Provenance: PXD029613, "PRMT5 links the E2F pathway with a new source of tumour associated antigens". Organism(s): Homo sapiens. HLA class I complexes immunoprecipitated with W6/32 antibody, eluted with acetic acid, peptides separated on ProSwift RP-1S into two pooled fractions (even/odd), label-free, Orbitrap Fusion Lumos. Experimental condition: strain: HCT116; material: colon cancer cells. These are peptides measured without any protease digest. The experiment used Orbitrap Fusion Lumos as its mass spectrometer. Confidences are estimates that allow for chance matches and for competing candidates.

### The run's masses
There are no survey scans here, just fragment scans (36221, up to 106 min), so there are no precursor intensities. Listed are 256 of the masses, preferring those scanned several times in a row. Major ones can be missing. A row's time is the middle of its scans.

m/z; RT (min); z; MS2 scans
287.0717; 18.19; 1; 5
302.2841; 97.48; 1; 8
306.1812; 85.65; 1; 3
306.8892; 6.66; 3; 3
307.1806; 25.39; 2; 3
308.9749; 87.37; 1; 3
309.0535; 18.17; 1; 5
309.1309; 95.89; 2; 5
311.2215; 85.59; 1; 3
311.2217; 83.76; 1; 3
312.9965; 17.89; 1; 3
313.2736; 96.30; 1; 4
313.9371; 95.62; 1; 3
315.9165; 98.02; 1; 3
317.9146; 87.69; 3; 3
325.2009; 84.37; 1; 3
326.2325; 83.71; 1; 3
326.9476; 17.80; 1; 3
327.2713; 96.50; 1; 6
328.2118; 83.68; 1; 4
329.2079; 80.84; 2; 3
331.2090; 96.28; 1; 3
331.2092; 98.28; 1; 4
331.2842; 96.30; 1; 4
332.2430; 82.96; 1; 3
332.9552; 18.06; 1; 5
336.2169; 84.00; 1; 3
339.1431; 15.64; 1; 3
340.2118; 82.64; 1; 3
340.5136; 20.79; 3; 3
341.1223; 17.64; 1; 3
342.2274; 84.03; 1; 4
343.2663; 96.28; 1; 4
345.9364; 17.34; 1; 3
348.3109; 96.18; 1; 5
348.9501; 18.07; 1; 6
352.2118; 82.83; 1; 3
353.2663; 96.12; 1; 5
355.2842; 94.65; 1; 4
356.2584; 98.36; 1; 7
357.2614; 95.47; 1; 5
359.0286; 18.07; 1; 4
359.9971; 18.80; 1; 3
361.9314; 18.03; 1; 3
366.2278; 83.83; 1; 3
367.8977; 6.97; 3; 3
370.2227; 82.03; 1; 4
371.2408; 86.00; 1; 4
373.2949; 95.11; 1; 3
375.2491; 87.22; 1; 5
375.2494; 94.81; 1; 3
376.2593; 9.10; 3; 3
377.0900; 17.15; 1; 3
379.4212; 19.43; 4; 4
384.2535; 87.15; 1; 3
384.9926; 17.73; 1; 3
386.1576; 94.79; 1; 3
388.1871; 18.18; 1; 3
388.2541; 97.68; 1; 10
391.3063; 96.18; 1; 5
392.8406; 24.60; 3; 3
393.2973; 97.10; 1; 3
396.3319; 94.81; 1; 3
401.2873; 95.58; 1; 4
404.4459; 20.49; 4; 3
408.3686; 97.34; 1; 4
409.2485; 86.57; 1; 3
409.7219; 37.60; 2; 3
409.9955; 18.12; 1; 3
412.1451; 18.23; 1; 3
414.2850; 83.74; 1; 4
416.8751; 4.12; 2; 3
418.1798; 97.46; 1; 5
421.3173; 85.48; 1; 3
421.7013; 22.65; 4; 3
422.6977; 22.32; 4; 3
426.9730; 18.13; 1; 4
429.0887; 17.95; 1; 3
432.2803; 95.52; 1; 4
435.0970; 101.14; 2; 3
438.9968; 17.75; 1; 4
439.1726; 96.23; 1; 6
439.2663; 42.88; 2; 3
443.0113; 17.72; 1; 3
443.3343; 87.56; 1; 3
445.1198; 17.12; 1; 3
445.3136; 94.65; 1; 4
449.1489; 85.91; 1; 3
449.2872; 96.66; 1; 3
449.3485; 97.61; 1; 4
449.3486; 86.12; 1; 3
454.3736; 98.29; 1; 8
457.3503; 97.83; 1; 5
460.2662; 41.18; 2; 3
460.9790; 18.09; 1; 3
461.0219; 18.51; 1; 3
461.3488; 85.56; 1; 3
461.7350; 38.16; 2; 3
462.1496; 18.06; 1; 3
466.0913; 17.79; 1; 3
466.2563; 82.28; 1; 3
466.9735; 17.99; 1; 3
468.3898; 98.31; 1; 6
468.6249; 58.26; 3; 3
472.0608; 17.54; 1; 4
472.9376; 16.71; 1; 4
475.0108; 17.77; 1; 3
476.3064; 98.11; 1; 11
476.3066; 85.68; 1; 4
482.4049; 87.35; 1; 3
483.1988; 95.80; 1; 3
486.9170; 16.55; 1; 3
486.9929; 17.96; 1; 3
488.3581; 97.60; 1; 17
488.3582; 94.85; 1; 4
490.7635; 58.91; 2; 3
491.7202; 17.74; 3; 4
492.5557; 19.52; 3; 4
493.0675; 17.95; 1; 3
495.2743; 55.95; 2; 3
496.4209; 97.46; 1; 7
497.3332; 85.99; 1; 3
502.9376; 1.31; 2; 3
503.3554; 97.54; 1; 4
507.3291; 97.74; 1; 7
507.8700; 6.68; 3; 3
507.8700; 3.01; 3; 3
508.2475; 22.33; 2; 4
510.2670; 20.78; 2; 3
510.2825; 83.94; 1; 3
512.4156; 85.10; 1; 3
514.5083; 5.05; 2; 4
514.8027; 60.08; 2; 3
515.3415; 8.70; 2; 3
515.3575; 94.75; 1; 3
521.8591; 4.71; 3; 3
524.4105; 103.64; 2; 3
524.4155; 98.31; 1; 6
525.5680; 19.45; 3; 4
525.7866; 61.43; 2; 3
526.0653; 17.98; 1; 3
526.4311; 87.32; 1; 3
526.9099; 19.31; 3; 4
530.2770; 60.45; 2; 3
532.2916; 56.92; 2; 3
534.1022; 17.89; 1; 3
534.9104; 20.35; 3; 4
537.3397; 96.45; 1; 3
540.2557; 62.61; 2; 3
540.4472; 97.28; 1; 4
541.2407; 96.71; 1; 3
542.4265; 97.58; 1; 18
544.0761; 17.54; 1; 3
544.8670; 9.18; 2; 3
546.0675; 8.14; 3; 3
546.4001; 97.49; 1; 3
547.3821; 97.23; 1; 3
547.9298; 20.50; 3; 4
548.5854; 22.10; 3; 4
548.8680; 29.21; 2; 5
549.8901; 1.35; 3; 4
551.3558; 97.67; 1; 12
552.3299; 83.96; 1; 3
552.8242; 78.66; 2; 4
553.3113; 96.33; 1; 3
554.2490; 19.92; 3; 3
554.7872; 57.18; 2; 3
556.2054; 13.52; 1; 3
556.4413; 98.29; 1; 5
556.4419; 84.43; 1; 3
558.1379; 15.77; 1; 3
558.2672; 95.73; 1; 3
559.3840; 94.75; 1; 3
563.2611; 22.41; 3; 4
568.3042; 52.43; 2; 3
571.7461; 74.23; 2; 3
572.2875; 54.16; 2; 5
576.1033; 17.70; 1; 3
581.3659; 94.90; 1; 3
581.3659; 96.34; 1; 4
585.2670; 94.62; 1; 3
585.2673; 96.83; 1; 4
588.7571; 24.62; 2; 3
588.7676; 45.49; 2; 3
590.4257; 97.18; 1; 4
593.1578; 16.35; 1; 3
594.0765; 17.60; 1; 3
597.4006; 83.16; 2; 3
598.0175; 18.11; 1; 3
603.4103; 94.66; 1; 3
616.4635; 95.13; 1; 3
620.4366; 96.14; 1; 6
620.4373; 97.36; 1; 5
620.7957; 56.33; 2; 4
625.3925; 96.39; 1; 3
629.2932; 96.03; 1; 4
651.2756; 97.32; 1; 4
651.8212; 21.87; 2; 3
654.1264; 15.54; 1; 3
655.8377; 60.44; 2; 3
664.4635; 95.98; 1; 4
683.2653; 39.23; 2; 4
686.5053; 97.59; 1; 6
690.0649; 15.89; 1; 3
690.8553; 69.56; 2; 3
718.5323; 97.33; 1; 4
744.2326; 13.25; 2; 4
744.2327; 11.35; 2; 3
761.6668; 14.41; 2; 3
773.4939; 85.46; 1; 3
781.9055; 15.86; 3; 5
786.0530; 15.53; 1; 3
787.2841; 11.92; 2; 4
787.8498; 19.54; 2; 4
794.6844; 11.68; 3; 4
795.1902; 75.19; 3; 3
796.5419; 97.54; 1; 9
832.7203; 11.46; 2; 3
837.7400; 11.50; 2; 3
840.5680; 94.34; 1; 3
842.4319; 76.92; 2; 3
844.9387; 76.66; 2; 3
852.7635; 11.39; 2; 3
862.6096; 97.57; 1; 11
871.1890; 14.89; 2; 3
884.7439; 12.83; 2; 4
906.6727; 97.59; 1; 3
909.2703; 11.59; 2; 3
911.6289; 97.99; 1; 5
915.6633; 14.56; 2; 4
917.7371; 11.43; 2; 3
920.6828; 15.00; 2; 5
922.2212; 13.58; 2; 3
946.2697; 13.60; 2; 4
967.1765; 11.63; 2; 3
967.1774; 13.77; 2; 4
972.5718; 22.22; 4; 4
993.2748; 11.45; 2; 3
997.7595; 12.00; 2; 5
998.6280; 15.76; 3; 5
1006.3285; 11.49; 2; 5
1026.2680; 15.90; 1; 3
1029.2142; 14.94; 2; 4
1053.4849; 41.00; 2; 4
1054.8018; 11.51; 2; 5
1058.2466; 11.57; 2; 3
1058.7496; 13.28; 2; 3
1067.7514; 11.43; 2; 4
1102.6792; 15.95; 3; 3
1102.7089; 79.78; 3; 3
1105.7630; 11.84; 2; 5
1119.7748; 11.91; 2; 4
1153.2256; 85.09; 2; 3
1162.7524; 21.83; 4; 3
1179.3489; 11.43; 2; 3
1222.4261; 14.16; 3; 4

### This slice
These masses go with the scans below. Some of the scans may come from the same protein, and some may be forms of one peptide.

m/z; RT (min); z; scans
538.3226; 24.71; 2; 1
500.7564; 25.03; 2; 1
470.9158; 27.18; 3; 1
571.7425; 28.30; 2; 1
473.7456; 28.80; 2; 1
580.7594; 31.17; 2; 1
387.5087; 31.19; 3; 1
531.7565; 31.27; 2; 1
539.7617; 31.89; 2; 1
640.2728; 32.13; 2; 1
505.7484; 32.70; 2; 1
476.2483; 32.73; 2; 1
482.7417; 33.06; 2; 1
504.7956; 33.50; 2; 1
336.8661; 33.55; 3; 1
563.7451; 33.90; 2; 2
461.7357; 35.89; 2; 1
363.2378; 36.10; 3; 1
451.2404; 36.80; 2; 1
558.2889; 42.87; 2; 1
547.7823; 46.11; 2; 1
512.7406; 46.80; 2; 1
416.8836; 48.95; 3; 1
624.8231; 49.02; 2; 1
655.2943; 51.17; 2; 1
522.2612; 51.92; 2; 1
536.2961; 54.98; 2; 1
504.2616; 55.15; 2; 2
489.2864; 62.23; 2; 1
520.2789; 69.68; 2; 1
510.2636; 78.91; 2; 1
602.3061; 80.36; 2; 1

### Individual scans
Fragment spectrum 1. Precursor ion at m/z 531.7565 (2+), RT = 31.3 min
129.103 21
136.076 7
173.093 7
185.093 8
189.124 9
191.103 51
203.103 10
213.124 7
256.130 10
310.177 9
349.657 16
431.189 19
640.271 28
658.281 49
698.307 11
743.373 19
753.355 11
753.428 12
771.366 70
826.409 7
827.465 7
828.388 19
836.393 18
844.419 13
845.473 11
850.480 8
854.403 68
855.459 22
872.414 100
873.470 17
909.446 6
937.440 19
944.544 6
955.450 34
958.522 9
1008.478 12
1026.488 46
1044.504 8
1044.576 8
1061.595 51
Explained peaks: 191.103 [y2], 658.281 [b5], 771.366 [b6], 872.414 [b7], 173.093 [y2-H2O], 640.271 [b5-H2O], 753.355 [b6-H2O], 854.403 [b7-H2O], 955.450 [b8-H2O], 743.373 [a6], 844.419 [a7], 185.093 [int. TT-H2O], 203.103 [int. TT]
Candidate: EERQDLTTA
Probability: 0.90

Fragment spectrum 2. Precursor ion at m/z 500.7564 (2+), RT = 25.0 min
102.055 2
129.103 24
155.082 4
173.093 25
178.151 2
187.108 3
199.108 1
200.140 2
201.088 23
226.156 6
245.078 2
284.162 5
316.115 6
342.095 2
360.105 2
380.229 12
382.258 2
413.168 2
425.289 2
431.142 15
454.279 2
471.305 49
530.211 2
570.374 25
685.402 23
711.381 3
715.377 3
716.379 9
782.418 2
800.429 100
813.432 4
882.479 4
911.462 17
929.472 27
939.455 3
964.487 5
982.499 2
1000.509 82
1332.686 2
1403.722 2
Explained peaks: 471.305 [y4], 570.374 [y5], 685.402 [y6], 800.429 [y7], 929.472 [y8], 201.088 [b2], 316.115 [b3], 431.142 [b4], 530.211 [b5], 911.462 [b8], 200.140 [y2-H2O], 454.279 [y4-NH3], 782.418 [y7-H2O], 173.093 [a2], 1000.509 [prec], 245.078 [int. ED], 342.095 [int. EDD-H2O], 360.105 [int. EDD], 382.258 [int. PRK], 102.055 [imm. E]
Candidate: AEDDVPRKA
Probability: 0.99

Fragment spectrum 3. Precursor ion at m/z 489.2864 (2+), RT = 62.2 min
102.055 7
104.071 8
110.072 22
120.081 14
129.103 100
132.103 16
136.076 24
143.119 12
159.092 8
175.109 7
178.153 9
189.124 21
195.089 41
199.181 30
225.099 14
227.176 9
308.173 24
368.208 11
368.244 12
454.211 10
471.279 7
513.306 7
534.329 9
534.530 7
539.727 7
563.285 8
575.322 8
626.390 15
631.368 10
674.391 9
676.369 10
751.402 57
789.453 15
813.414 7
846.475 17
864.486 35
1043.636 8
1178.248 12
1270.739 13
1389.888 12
Explained peaks: 132.103 [y1], 189.124 [y2], 751.402 [y7], 864.486 [y8], 227.176 [b2], 626.390 [b6], 789.453 [b7], 846.475 [b8], 199.181 [a2], 136.076 [imm. Y]
Candidate: LLDKGVYGL
Probability: 0.95

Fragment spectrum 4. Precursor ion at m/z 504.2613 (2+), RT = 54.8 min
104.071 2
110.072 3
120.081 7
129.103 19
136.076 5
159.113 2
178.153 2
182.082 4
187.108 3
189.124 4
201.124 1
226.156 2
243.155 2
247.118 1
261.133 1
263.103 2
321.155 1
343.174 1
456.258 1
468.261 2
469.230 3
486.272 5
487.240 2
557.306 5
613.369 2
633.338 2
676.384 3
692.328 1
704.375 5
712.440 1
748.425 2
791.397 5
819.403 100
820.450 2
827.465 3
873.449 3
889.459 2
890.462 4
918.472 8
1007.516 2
Explained peaks: 189.124 [y2], 343.174 [b3], 456.258 [b4], 557.306 [b5], 704.375 [b6], 819.403 [b7], 918.472 [b8], 676.384 [a6], 1007.516 [prec], 263.103 [int. FD], 120.081 [imm. F]
Candidate: GERITFDVA
Probability: 0.99

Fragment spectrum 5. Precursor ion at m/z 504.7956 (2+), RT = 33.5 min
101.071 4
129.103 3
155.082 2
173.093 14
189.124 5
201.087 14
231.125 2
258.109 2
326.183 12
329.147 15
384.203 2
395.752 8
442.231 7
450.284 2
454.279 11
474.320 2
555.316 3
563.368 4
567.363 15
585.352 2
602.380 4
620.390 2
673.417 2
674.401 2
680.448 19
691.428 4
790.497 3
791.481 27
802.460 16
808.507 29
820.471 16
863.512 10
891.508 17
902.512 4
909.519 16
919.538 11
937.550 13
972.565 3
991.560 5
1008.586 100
Explained peaks: 189.124 [y2], 326.183 [y3], 454.279 [y4], 567.363 [y5], 680.448 [y6], 808.507 [y7], 937.550 [y8], 201.087 [b2], 329.147 [b3], 442.231 [b4], 555.316 [b5], 820.471 [b7], 891.508 [b8], 791.481 [y7-NH3], 919.538 [y8-H2O], 802.460 [b7-H2O], 173.093 [a2], 863.512 [a8], 1008.586 [prec], 258.109 [int. EQ], 450.284 [int. IKHA], 101.071 [imm. Q]
Candidate: AEQLIKHAV
Probability: 0.99

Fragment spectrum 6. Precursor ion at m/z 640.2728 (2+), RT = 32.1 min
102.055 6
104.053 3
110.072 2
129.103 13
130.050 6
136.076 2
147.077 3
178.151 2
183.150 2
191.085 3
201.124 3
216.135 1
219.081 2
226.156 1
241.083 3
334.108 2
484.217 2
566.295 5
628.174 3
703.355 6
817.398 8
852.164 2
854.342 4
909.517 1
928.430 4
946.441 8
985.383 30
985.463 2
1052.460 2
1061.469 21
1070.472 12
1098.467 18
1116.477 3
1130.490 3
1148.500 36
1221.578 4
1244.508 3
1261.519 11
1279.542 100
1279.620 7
Explained peaks: 566.295 [y4], 703.355 [y5], 817.398 [y6], 946.441 [y7], 1061.469 [y8], 1148.500 [y9], 219.081 [b2], 334.108 [b3], 985.383 [b8], 1098.467 [b9], 928.430 [y7-H2O], 1130.490 [y9-H2O], 191.085 [a2], 1070.472 [a9], 1279.542 [prec], 102.055 [imm. E], 104.053 [imm. M], 110.072 [imm. H], 136.076 [imm. Y]
Candidate: MSDENHRDIY
Probability: 0.99

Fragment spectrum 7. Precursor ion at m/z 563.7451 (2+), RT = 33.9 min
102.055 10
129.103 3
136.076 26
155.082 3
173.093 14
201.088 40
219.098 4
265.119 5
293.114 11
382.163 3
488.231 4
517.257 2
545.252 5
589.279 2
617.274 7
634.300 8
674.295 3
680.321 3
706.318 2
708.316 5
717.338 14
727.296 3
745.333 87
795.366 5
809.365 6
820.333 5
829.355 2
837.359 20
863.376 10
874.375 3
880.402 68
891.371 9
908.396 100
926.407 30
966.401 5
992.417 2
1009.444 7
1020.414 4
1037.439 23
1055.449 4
Explained peaks: 219.098 [y2], 382.163 [y3], 795.366 [y6], 926.407 [y7], 1055.449 [y8], 201.088 [b2], 488.231 [b4], 617.274 [b5], 745.333 [b6], 908.396 [b7], 1037.439 [b8], 891.371 [b7-NH3], 1020.414 [b8-NH3], 173.093 [a2], 589.279 [a5], 717.338 [a6], 880.402 [a7], 1009.444 [a8], 265.119 [int. YE-CO], 293.114 [int. YE], 545.252 [int. MREQ], 102.055 [imm. E], 136.076 [imm. Y]
Candidate: AEMREQYEA
Probability: 0.99

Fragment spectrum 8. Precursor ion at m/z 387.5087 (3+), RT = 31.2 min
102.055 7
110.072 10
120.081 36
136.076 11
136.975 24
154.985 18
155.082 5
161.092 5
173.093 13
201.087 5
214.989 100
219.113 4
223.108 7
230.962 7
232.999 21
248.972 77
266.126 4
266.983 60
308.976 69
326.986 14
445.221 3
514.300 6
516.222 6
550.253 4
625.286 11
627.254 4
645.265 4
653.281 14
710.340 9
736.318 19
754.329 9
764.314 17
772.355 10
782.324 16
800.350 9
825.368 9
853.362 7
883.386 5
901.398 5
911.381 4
Explained peaks: 161.092 [y2], 445.221 [y4], 710.340 [y6], 201.087 [b2], 853.362 [b7], 173.093 [a2], 825.368 [a7], 102.055 [imm. E], 110.072 [imm. H], 120.081 [imm. F], 136.076 [imm. Y]
Candidate: AESYHQHFAA
Probability: 0.90

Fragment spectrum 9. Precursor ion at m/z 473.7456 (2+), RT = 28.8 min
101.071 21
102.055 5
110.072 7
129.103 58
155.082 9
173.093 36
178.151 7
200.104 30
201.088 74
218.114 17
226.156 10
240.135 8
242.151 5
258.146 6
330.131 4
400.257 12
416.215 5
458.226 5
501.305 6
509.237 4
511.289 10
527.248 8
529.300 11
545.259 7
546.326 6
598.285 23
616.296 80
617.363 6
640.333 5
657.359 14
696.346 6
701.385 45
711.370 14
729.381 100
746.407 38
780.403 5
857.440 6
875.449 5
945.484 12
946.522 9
Explained peaks: 218.114 [y2], 617.363 [y6], 746.407 [y7], 875.449 [y8], 201.088 [b2], 330.131 [b3], 458.226 [b4], 545.259 [b5], 616.296 [b6], 729.381 [b7], 857.440 [b8], 200.104 [y2-H2O], 527.248 [b5-H2O], 598.285 [b6-H2O], 711.370 [b7-H2O], 173.093 [a2], 701.385 [a7], 240.135 [int. EK-H2O], 242.151 [int. IQ], 258.146 [int. EK], 400.257 [int. KSAI], 416.215 [int. EKSA], 101.071 [imm. Q], 102.055 [imm. E]
Candidate: AEEKSAIQA
Probability: 0.99

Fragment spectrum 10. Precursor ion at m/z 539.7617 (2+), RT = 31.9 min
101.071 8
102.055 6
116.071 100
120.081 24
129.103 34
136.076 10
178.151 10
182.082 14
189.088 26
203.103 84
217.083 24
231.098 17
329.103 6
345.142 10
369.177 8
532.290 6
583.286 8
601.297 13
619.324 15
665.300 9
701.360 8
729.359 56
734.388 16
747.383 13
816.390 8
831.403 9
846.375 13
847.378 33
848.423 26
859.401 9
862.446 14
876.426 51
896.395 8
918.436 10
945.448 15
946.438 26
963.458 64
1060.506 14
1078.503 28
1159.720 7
Explained peaks: 116.071 [y1], 203.103 [y2], 734.388 [y6], 862.446 [y7], 217.083 [b2], 345.142 [b3], 601.297 [b5], 729.359 [b6], 876.426 [b7], 963.458 [b8], 583.286 [b5-H2O], 859.401 [b7-NH3], 945.448 [b8-H2O], 946.438 [b8-NH3], 189.088 [a2], 701.360 [a6], 532.290 [int. KQQF], 101.071 [imm. Q], 102.055 [imm. E], 120.081 [imm. F]
Candidate: SEQKQQFSP
Probability: 0.99

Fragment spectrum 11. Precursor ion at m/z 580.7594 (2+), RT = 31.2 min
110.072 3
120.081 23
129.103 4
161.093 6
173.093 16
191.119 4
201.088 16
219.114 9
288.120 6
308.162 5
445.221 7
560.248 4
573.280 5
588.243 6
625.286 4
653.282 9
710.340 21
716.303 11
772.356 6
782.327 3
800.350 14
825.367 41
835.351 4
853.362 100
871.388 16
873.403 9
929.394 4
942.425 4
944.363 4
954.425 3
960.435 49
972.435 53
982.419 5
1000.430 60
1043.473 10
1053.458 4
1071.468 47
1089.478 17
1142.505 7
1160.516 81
Same neutral mass as scan 8, in a different charge state and at about the same time. The peaks in common include that scan's b2, b7, y2, y4 and y6.
Explained peaks: 161.093 [y2], 308.162 [y3], 445.221 [y4], 573.280 [y5], 710.340 [y6], 873.403 [y7], 960.435 [y8], 1089.478 [y9], 201.088 [b2], 288.120 [b3], 588.243 [b5], 716.303 [b6], 853.362 [b7], 1000.430 [b8], 1071.468 [b9], 942.425 [y8-H2O], 835.351 [b7-H2O], 982.419 [b8-H2O], 1053.458 [b9-H2O], 173.093 [a2], 560.248 [a5], 825.367 [a7], 972.435 [a8], 1043.473 [a9], 1160.516 [prec], 191.119 [int. FA-CO], 219.114 [int. FA], 110.072 [imm. H], 120.081 [imm. F]
Candidate: AESYHQHFAA
Probability: 0.99

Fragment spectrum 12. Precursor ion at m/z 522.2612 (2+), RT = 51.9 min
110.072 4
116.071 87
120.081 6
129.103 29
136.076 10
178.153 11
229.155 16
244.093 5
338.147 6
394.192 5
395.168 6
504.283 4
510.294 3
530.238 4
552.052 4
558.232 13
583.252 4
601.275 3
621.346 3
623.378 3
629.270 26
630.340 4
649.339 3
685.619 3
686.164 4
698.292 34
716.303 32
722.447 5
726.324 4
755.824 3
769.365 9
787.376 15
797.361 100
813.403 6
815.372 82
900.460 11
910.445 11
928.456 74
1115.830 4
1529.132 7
Explained peaks: 116.071 [y1], 229.155 [y2], 338.147 [b3], 395.168 [b4], 558.232 [b5], 629.270 [b6], 716.303 [b7], 815.372 [b8], 928.456 [b9], 698.292 [b7-H2O], 797.361 [b8-H2O], 910.445 [b9-H2O], 530.238 [a5], 601.275 [a6], 787.376 [a8], 900.460 [a9], 110.072 [imm. H], 136.076 [imm. Y]
Candidate: AEHGYASVLP
Probability: 0.99

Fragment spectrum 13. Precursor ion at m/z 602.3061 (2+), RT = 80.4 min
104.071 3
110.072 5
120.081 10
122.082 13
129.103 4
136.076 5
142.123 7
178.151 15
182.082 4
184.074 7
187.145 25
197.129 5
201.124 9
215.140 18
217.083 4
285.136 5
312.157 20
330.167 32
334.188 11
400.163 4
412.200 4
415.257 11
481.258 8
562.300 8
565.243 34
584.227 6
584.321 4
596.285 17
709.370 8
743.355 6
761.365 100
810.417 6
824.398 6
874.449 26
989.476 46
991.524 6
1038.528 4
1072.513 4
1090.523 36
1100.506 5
Explained peaks: 565.243 [y4], 761.365 [y6], 874.449 [y7], 989.476 [y8], 1090.523 [y9], 215.140 [b2], 330.167 [b3], 1038.528 [b9], 743.355 [y6-H2O], 1072.513 [y9-H2O], 197.129 [b2-H2O], 312.157 [b3-H2O], 187.145 [a2], 217.083 [int. TD], 285.136 [int. HF], 334.188 [int. PVH], 400.163 [int. HFD], 481.258 [int. PVHF], 596.285 [int. PVHFD], 110.072 [imm. H], 120.081 [imm. F]
Candidate: LTDIPVHFDF
Probability: 0.99

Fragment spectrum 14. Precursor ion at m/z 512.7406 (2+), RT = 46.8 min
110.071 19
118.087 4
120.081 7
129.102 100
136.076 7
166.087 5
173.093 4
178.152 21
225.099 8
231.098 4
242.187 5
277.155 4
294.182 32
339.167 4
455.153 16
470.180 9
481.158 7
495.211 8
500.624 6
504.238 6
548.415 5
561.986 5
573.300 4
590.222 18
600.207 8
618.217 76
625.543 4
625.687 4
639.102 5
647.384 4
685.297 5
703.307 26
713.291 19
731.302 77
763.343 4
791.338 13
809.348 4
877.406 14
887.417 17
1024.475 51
Explained peaks: 166.087 [y1], 294.182 [y2], 887.417 [y7], 225.099 [b2], 455.153 [b4], 618.217 [b5], 731.302 [b6], 277.155 [y2-NH3], 600.207 [b5-H2O], 713.291 [b6-H2O], 590.222 [a5], 703.307 [a6], 1024.475 [prec], 242.187 [int. IK], 481.158 [int. SDDY], 110.071 [imm. H], 120.081 [imm. F], 136.076 [imm. Y]
Candidate: HSDDYIKF
Probability: 0.99

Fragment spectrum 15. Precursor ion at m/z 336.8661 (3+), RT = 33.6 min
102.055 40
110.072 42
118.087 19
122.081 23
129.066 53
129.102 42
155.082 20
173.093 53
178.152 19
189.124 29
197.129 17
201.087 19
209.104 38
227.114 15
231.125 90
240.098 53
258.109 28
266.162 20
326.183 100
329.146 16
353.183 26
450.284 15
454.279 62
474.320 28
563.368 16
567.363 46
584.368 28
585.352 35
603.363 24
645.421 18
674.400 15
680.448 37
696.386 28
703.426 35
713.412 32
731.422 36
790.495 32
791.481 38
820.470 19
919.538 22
Same neutral mass as scan 5, at another charge and at about the same time. Recurring here: that scan's b2, b3, b7, y2, y3, y4, y5 and y6.
Explained peaks: 118.087 [y1], 189.124 [y2], 326.183 [y3], 454.279 [y4], 567.363 [y5], 680.448 [y6], 201.087 [b2], 329.146 [b3], 820.470 [b7], 791.481 [y7-NH3], 919.538 [y8-H2O], 173.093 [a2], 450.284 [int. IKHA], 102.055 [imm. E], 110.072 [imm. H]
Candidate: AEQLIKHAV
Probability: 0.99

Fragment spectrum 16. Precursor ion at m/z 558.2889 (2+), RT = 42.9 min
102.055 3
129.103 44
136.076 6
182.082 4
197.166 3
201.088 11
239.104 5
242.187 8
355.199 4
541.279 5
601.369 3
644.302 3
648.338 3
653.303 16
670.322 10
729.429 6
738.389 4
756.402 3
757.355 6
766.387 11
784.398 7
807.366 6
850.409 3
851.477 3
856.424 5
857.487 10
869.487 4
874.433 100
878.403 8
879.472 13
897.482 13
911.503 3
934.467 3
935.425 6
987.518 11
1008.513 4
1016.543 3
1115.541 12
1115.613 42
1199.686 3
Explained peaks: 601.369 [y5], 729.429 [y6], 857.487 [y7], 784.398 [b6], 897.482 [b7], 201.088 [y2-H2O], 653.303 [b5-H2O], 766.387 [b6-H2O], 879.472 [b7-H2O], 1008.513 [b8-H2O], 102.055 [a1], 756.402 [a6], 869.487 [a7]
Candidate: EEQQRLLEA
Probability: 0.99
Looks chimeric with: KLPEKWESV, charge 2, m/z 558.31; its peaks: 242.187 [b2], 648.338 [y5], 874.433 [y7], 911.503 [b7], 987.518 [y8]

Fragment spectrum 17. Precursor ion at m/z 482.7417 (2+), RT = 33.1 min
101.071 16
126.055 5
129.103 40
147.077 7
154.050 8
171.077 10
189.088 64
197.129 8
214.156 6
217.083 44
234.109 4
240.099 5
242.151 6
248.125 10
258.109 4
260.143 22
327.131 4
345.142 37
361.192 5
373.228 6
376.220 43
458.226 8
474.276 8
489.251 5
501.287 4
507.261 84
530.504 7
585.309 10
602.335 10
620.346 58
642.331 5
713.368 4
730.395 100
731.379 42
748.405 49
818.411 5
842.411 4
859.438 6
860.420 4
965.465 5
Explained peaks: 147.077 [y2], 248.125 [y3], 376.220 [y4], 507.261 [y5], 620.346 [y6], 748.405 [y7], 217.083 [b2], 345.142 [b3], 458.226 [b4], 818.411 [b7], 489.251 [y5-H2O], 602.335 [y6-H2O], 730.395 [y7-H2O], 731.379 [y7-NH3], 859.438 [y8-H2O], 860.420 [y8-NH3], 327.131 [b3-H2O], 189.088 [a2], 214.156 [int. QI-CO], 240.099 [int. EQ-H2O], 242.151 [int. QI], 258.109 [int. EQ], 260.143 [int. MK], 361.192 [int. MKT], 373.228 [int. IMK], 474.276 [int. IMKT], 501.287 [int. QIMK], 101.071 [imm. Q]
Candidate: SEQIMKTGA
Probability: 0.99

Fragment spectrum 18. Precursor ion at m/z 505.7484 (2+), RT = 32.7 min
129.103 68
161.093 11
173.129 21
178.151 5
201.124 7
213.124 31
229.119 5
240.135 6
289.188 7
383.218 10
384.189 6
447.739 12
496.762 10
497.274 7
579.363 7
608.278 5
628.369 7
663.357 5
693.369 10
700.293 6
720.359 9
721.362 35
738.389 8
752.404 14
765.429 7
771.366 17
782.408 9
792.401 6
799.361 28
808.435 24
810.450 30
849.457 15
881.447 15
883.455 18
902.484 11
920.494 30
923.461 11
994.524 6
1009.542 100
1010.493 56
Explained peaks: 579.363 [y4], 808.435 [y6], 923.461 [y7], 1010.493 [prec]
Candidate: SDNDIRKY
Probability: 0.90

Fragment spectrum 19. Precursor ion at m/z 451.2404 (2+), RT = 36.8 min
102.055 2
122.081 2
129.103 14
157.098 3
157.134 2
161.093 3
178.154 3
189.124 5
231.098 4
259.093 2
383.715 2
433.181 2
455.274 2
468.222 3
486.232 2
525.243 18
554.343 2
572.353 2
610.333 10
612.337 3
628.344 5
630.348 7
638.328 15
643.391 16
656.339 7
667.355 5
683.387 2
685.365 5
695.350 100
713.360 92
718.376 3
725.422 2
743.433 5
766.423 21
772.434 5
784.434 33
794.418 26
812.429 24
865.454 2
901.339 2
Explained peaks: 189.124 [y2], 572.353 [y6], 643.391 [y7], 772.434 [y8], 259.093 [b2], 486.232 [b4], 656.339 [b6], 713.360 [b7], 812.429 [b8], 468.222 [b4-H2O], 525.243 [b5-H2O], 638.328 [b6-H2O], 695.350 [b7-H2O], 794.418 [b8-H2O], 102.055 [a1], 231.098 [a2], 628.344 [a6], 685.365 [a7], 784.434 [a8], 129.103 [int. GV-CO], 157.098 [int. GV]
Candidate: EEARGLGVA
Probability: 0.99

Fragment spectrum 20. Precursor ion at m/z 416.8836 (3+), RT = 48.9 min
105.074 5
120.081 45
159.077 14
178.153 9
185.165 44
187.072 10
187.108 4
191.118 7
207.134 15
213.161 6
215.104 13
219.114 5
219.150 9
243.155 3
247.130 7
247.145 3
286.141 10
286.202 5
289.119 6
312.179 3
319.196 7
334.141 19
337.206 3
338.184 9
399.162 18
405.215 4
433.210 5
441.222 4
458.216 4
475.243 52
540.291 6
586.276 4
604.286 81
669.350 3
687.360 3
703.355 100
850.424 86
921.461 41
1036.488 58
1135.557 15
Explained peaks: 338.184 [y2], 475.243 [y3], 604.286 [y4], 703.355 [y5], 850.424 [y6], 921.461 [y7], 1036.488 [y8], 1135.557 [y9], 213.161 [b2], 458.216 [y3-NH3], 586.276 [y4-H2O], 185.165 [a2], 159.077 [int. DA-CO], 187.072 [int. DA], 187.108 [int. VD-CO], 191.118 [int. AF-CO], 215.104 [int. VD], 219.114 [int. AF], 219.150 [int. FV-CO], 247.145 [int. FV], 286.141 [int. VDA], 334.141 [int. DAF], 433.210 [int. VDAF], 120.081 [imm. F]
Candidate: LVDAFVEHRY
Probability: 0.99

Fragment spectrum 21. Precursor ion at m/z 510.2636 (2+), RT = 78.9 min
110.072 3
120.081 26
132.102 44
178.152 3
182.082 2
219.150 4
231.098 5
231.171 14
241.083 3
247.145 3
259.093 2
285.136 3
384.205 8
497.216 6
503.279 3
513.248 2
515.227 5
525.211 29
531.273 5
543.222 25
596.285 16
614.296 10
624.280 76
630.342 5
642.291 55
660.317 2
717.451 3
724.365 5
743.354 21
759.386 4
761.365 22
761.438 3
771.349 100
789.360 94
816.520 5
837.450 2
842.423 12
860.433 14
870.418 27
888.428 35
Explained peaks: 132.102 [y1], 231.171 [y2], 761.438 [y6], 259.093 [b2], 543.222 [b4], 642.291 [b5], 789.360 [b6], 888.428 [b7], 241.083 [b2-H2O], 525.211 [b4-H2O], 624.280 [b5-H2O], 771.349 [b6-H2O], 870.418 [b7-H2O], 231.098 [a2], 515.227 [a4], 614.296 [a5], 761.365 [a6], 860.433 [a7], 219.150 [int. VF-CO], 247.145 [int. VF], 285.136 [int. FH], 384.205 [int. FHV], 513.248 [int. EFHV], 531.273 [int. FHVF], 110.072 [imm. H], 120.081 [imm. F]
Candidate: EEFHVFVL
Probability: 0.99

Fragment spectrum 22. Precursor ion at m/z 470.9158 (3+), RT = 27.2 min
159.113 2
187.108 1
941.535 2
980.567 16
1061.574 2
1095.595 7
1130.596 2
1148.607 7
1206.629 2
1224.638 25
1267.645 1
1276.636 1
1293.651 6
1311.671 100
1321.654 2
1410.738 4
Explained peaks: 980.567 [y8], 1095.595 [y9], 1224.638 [y10], 1311.671 [y11], 187.108 [b2], 1206.629 [y10-H2O], 1293.651 [y11-H2O], 159.113 [a2], 1410.738 [prec]
Candidate: VSEDTRKGTVRY
Probability: 0.90

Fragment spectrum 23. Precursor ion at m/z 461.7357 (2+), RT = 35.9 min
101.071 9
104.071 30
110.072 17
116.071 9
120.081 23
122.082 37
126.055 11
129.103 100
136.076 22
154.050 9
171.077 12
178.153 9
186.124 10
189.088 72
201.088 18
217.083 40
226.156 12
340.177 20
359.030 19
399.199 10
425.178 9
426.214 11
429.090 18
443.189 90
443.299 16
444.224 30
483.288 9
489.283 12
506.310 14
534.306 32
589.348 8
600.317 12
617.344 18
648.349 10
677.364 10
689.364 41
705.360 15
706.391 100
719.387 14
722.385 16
Explained peaks: 706.391 [y7], 217.083 [b2], 705.360 [b7], 201.088 [y2-NH3], 689.364 [y7-NH3], 189.088 [a2], 677.364 [a7], 101.071 [imm. Q], 120.081 [imm. F]
Candidate: SEGKVGFQA
Probability: 0.85

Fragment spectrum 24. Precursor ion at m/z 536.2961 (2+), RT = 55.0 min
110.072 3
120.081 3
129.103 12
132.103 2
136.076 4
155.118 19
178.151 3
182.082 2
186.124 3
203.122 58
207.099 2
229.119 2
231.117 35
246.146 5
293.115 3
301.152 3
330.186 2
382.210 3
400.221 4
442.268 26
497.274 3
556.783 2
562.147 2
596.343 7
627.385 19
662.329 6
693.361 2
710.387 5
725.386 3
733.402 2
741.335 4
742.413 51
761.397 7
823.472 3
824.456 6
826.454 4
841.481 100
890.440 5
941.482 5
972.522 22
Explained peaks: 132.103 [y1], 246.146 [y2], 442.268 [y4], 627.385 [y6], 742.413 [y7], 841.481 [y8], 972.522 [y9], 231.117 [b2], 330.186 [b3], 826.454 [b8], 229.119 [y2-NH3], 725.386 [y7-NH3], 823.472 [y8-H2O], 824.456 [y8-NH3], 203.122 [a2], 186.124 [int. GK], 301.152 [int. DGK], 400.221 [int. VDGK]
Candidate: VMVDGKPVNL
Probability: 0.99

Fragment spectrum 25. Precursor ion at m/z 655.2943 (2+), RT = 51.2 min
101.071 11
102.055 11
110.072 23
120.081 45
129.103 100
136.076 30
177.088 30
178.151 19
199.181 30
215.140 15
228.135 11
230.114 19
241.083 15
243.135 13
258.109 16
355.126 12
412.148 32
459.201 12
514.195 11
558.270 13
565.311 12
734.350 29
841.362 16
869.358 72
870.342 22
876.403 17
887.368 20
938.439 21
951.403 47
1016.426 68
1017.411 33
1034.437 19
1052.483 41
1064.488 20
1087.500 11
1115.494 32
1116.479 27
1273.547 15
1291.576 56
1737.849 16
Explained peaks: 177.088 [y2], 734.350 [y7], 938.439 [y9], 1052.483 [y10], 258.109 [b2], 887.368 [b8], 1034.437 [b9], 241.083 [b2-NH3], 355.126 [b3-NH3], 412.148 [b4-NH3], 869.358 [b8-H2O], 870.342 [b8-NH3], 1016.426 [b9-H2O], 1017.411 [b9-NH3], 1115.494 [b10-H2O], 1116.479 [b10-NH3], 101.071 [a1], 230.114 [a2], 459.201 [int. FSSH], 102.055 [imm. E], 110.072 [imm. H], 120.081 [imm. F]
Candidate: QENGFSSHFVSA
Probability: 0.99

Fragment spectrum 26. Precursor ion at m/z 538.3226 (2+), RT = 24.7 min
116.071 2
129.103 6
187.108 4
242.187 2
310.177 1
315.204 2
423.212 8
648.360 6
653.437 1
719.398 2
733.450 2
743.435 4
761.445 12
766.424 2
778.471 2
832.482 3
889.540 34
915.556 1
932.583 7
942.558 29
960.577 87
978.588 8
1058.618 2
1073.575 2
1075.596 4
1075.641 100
Explained peaks: 116.071 [y1], 187.108 [y2], 315.204 [y3], 653.437 [y6], 423.212 [b3], 648.360 [b5], 761.445 [b6], 889.540 [b7], 960.577 [b8], 743.435 [b6-H2O], 733.450 [a6], 932.583 [a8], 1075.641 [prec], 242.187 [int. KL]
Candidate: REHPKLKAP
Probability: 0.99

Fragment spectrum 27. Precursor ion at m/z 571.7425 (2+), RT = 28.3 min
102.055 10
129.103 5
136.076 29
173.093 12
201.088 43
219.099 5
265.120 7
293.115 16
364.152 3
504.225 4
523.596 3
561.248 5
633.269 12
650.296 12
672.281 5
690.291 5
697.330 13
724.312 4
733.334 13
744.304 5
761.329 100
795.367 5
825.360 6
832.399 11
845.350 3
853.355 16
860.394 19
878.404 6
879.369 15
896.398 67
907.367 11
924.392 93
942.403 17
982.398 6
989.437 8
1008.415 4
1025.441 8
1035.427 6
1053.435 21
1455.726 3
Relative to scan 7, the neutral mass is about 15.99 Da heavier. Recurring here: scan 7's b2, y2 and y6. Moved by the same mass: scan 7's b4 to 504.225, b5 to 633.269, b6 to 761.329, b7 to 924.392, b8 to 1053.435.
Explained peaks: 219.099 [y2], 795.367 [y6], 942.403 [y7], 201.088 [b2], 504.225 [b4], 633.269 [b5], 761.329 [b6], 924.392 [b7], 1053.435 [b8], 364.152 [y3-H2O], 878.404 [y7-CH4SO], 697.330 [b6-CH4SO], 744.304 [b6-NH3], 860.394 [b7-CH4SO], 907.367 [b7-NH3], 989.437 [b8-CH4SO], 1035.427 [b8-H2O], 173.093 [a2], 733.334 [a6], 896.398 [a7], 1025.441 [a8], 265.120 [int. YE-CO], 293.115 [int. YE], 561.248 [int. M[Oxidation]REQ], 102.055 [imm. E], 136.076 [imm. Y]
Candidate: AEM[Oxidation]REQYEA
Probability: 0.99

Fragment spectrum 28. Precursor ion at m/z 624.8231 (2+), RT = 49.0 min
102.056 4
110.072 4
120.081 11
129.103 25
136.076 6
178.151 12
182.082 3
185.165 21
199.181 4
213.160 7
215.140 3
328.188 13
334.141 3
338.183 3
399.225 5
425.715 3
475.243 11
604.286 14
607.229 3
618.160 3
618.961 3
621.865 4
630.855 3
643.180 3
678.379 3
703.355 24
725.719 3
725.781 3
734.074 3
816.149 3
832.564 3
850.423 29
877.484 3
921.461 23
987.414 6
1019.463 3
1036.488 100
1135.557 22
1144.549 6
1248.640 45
Same neutral mass as scan 20, in a different charge state and at about the same time. Shared peaks include scan 20's y2, y3, y4, y5, y6, y7, y8 and y9.
Explained peaks: 182.082 [y1], 338.183 [y2], 475.243 [y3], 604.286 [y4], 703.355 [y5], 850.423 [y6], 425.715 [y6^2], 921.461 [y7], 1036.488 [y8], 1135.557 [y9], 213.160 [b2], 328.188 [b3], 399.225 [b4], 1019.463 [y8-NH3], 185.165 [a2], 1248.640 [prec], 334.141 [int. DAF], 102.056 [imm. E], 110.072 [imm. H], 120.081 [imm. F], 136.076 [imm. Y]
Candidate: LVDAFVEHRY
Probability: 0.99

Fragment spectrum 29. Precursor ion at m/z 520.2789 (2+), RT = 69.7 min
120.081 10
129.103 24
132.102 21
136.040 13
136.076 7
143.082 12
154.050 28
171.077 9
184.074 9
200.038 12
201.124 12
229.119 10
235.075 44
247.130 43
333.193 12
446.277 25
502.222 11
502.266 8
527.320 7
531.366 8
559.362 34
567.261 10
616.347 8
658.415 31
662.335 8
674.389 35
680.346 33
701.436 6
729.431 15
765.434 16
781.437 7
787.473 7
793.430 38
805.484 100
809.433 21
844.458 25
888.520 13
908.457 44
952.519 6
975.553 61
Explained peaks: 132.102 [y1], 247.130 [y2], 658.415 [y6], 805.484 [y7], 952.519 [y8], 235.075 [b2], 567.261 [b5], 680.346 [b6], 793.430 [b7], 908.457 [b8], 229.119 [y2-H2O], 787.473 [y7-H2O], 888.520 [y8-CH4SO], 171.077 [b2-CH4SO], 616.347 [b6-CH4SO], 662.335 [b6-H2O], 729.431 [b7-CH4SO], 844.458 [b8-CH4SO], 765.434 [a7], 333.193 [int. FGK], 446.277 [int. FGKL], 120.081 [imm. F]
Candidate: SM[Oxidation]FGKLIDL
Probability: 0.99

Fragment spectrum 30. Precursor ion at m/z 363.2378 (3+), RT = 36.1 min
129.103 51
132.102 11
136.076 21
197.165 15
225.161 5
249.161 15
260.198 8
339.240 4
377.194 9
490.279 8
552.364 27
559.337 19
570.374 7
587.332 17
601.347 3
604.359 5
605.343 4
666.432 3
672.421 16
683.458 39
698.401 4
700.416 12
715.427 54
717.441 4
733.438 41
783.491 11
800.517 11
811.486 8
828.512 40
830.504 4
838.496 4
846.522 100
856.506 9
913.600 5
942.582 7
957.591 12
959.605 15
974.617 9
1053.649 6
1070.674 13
Explained peaks: 132.102 [y1], 260.198 [y2], 683.458 [y6], 846.522 [y7], 959.605 [y8], 715.427 [b6], 828.512 [b7], 666.432 [y6-NH3], 942.582 [y8-NH3], 225.161 [b2-NH3], 601.347 [b5-NH3], 698.401 [b6-NH3], 811.486 [b7-NH3], 800.517 [a7], 339.240 [int. PIK], 377.194 [int. YGR], 490.279 [int. LYGR], 136.076 [imm. Y]
Candidate: KLYGRPIKI
Probability: 0.99

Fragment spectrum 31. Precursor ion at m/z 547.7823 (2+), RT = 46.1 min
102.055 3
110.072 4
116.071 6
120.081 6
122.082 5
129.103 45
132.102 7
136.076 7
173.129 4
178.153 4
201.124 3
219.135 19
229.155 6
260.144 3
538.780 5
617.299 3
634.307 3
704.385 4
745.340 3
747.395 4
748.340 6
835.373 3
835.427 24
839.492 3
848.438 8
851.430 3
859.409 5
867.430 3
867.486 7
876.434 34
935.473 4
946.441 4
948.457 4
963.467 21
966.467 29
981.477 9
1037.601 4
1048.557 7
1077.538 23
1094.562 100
Explained peaks: 132.102 [y1], 219.135 [y2], 704.385 [y6], 835.427 [y7], 966.467 [y8], 260.144 [b2], 634.307 [b5], 747.395 [b6], 876.434 [b7], 963.467 [b8], 201.124 [y2-H2O], 948.457 [y8-H2O], 859.409 [b7-NH3], 946.441 [b8-NH3], 848.438 [a7], 935.473 [a8], 538.780 [prec-H2O^2], 1094.562 [prec], 102.055 [imm. E]
Candidate: KMMKDLESL
Probability: 0.99

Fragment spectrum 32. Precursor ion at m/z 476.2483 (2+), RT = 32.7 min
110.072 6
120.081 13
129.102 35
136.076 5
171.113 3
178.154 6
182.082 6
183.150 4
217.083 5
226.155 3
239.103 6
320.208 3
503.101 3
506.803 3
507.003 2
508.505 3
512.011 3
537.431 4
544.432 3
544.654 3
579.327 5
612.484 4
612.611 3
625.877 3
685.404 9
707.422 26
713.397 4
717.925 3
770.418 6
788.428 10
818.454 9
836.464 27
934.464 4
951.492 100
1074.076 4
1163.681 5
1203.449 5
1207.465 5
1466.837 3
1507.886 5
Explained peaks: 182.082 [y1], 239.103 [y2], 579.327 [y5], 707.422 [y6], 836.464 [y7], 713.397 [b6], 770.418 [b7], 818.454 [y7-H2O], 217.083 [a2], 685.404 [a6], 951.492 [prec], 136.076 [imm. Y]
Candidate: DEKRLAGY
Probability: 0.99

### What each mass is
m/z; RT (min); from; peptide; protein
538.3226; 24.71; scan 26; REHPKLKAP; MALT1
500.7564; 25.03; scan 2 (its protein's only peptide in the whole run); AEDDVPRKA; TCEAL4 (rests on one peptide)
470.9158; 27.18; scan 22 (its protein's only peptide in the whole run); VSEDTRKGTVRY; NPLOC4 (rests on one peptide)
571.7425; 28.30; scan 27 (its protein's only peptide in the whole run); AEM[Oxidation]REQYEA; KRT15 (or a close relative), a contaminant (rests on one peptide)
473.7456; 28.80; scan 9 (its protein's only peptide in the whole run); AEEKSAIQA; SLC7A2 (rests on one peptide)
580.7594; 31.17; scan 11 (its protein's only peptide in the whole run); AESYHQHFAA; TNFAIP2 (rests on one peptide)
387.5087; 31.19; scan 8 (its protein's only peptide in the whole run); AESYHQHFAA; TNFAIP2 (rests on one peptide)
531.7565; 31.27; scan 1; EERQDLTTA; ARHGEF2
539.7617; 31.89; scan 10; SEQKQQFSP; DTX3L
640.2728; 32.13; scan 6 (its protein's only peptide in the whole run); MSDENHRDIY; DCAF15 (rests on one peptide)
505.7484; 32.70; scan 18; SDNDIRKY; VCP
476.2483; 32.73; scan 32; DEKRLAGY; INTS8
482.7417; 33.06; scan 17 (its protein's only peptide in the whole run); SEQIMKTGA; BAX (rests on one peptide)
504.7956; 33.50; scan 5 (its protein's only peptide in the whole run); AEQLIKHAV; APPBP2 (rests on one peptide)
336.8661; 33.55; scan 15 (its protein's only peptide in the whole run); AEQLIKHAV; APPBP2 (rests on one peptide)
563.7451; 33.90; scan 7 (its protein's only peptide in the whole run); AEMREQYEA; KRT15 (or a close relative), a contaminant (rests on one peptide)
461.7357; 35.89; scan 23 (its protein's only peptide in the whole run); SEGKVGFQA; ABCC4 (rests on one peptide)
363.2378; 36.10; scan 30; KLYGRPIKI; RBM7
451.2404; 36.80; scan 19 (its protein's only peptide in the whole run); EEARGLGVA; FAM110A (rests on one peptide)
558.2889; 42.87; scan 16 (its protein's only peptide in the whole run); EEQQRLLEA; EIF2AK4 (rests on one peptide)
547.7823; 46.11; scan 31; KMMKDLESL; STIM2
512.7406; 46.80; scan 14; HSDDYIKF; HDAC1
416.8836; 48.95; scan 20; LVDAFVEHRY; CLUH
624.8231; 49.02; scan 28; LVDAFVEHRY; CLUH
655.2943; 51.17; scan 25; QENGFSSHFVSA; RAB28
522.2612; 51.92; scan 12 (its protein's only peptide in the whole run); AEHGYASVLP; MXD4 (rests on one peptide)
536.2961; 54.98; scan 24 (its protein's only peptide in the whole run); VMVDGKPVNL; RAC1 (or a close relative) (rests on one peptide)
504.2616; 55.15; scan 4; GERITFDVA; NOMO1 (or a close relative)
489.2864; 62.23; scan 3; LLDKGVYGL; MALT1
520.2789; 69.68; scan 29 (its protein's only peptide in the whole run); SM[Oxidation]FGKLIDL; INTS14 (rests on one peptide)
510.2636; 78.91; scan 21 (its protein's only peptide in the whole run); EEFHVFVL; OTUD7A (or a close relative) (rests on one peptide)
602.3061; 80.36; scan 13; LTDIPVHFDF; ENTPD4

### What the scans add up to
- Scans 3 and 26: 2 peptides of Mucosa-associated lymphoid tissue lymphoma translocation protein 1 (MALT1, Q9UDY8). These scans cover residues 354-362 and 401-409 of its 824 residues.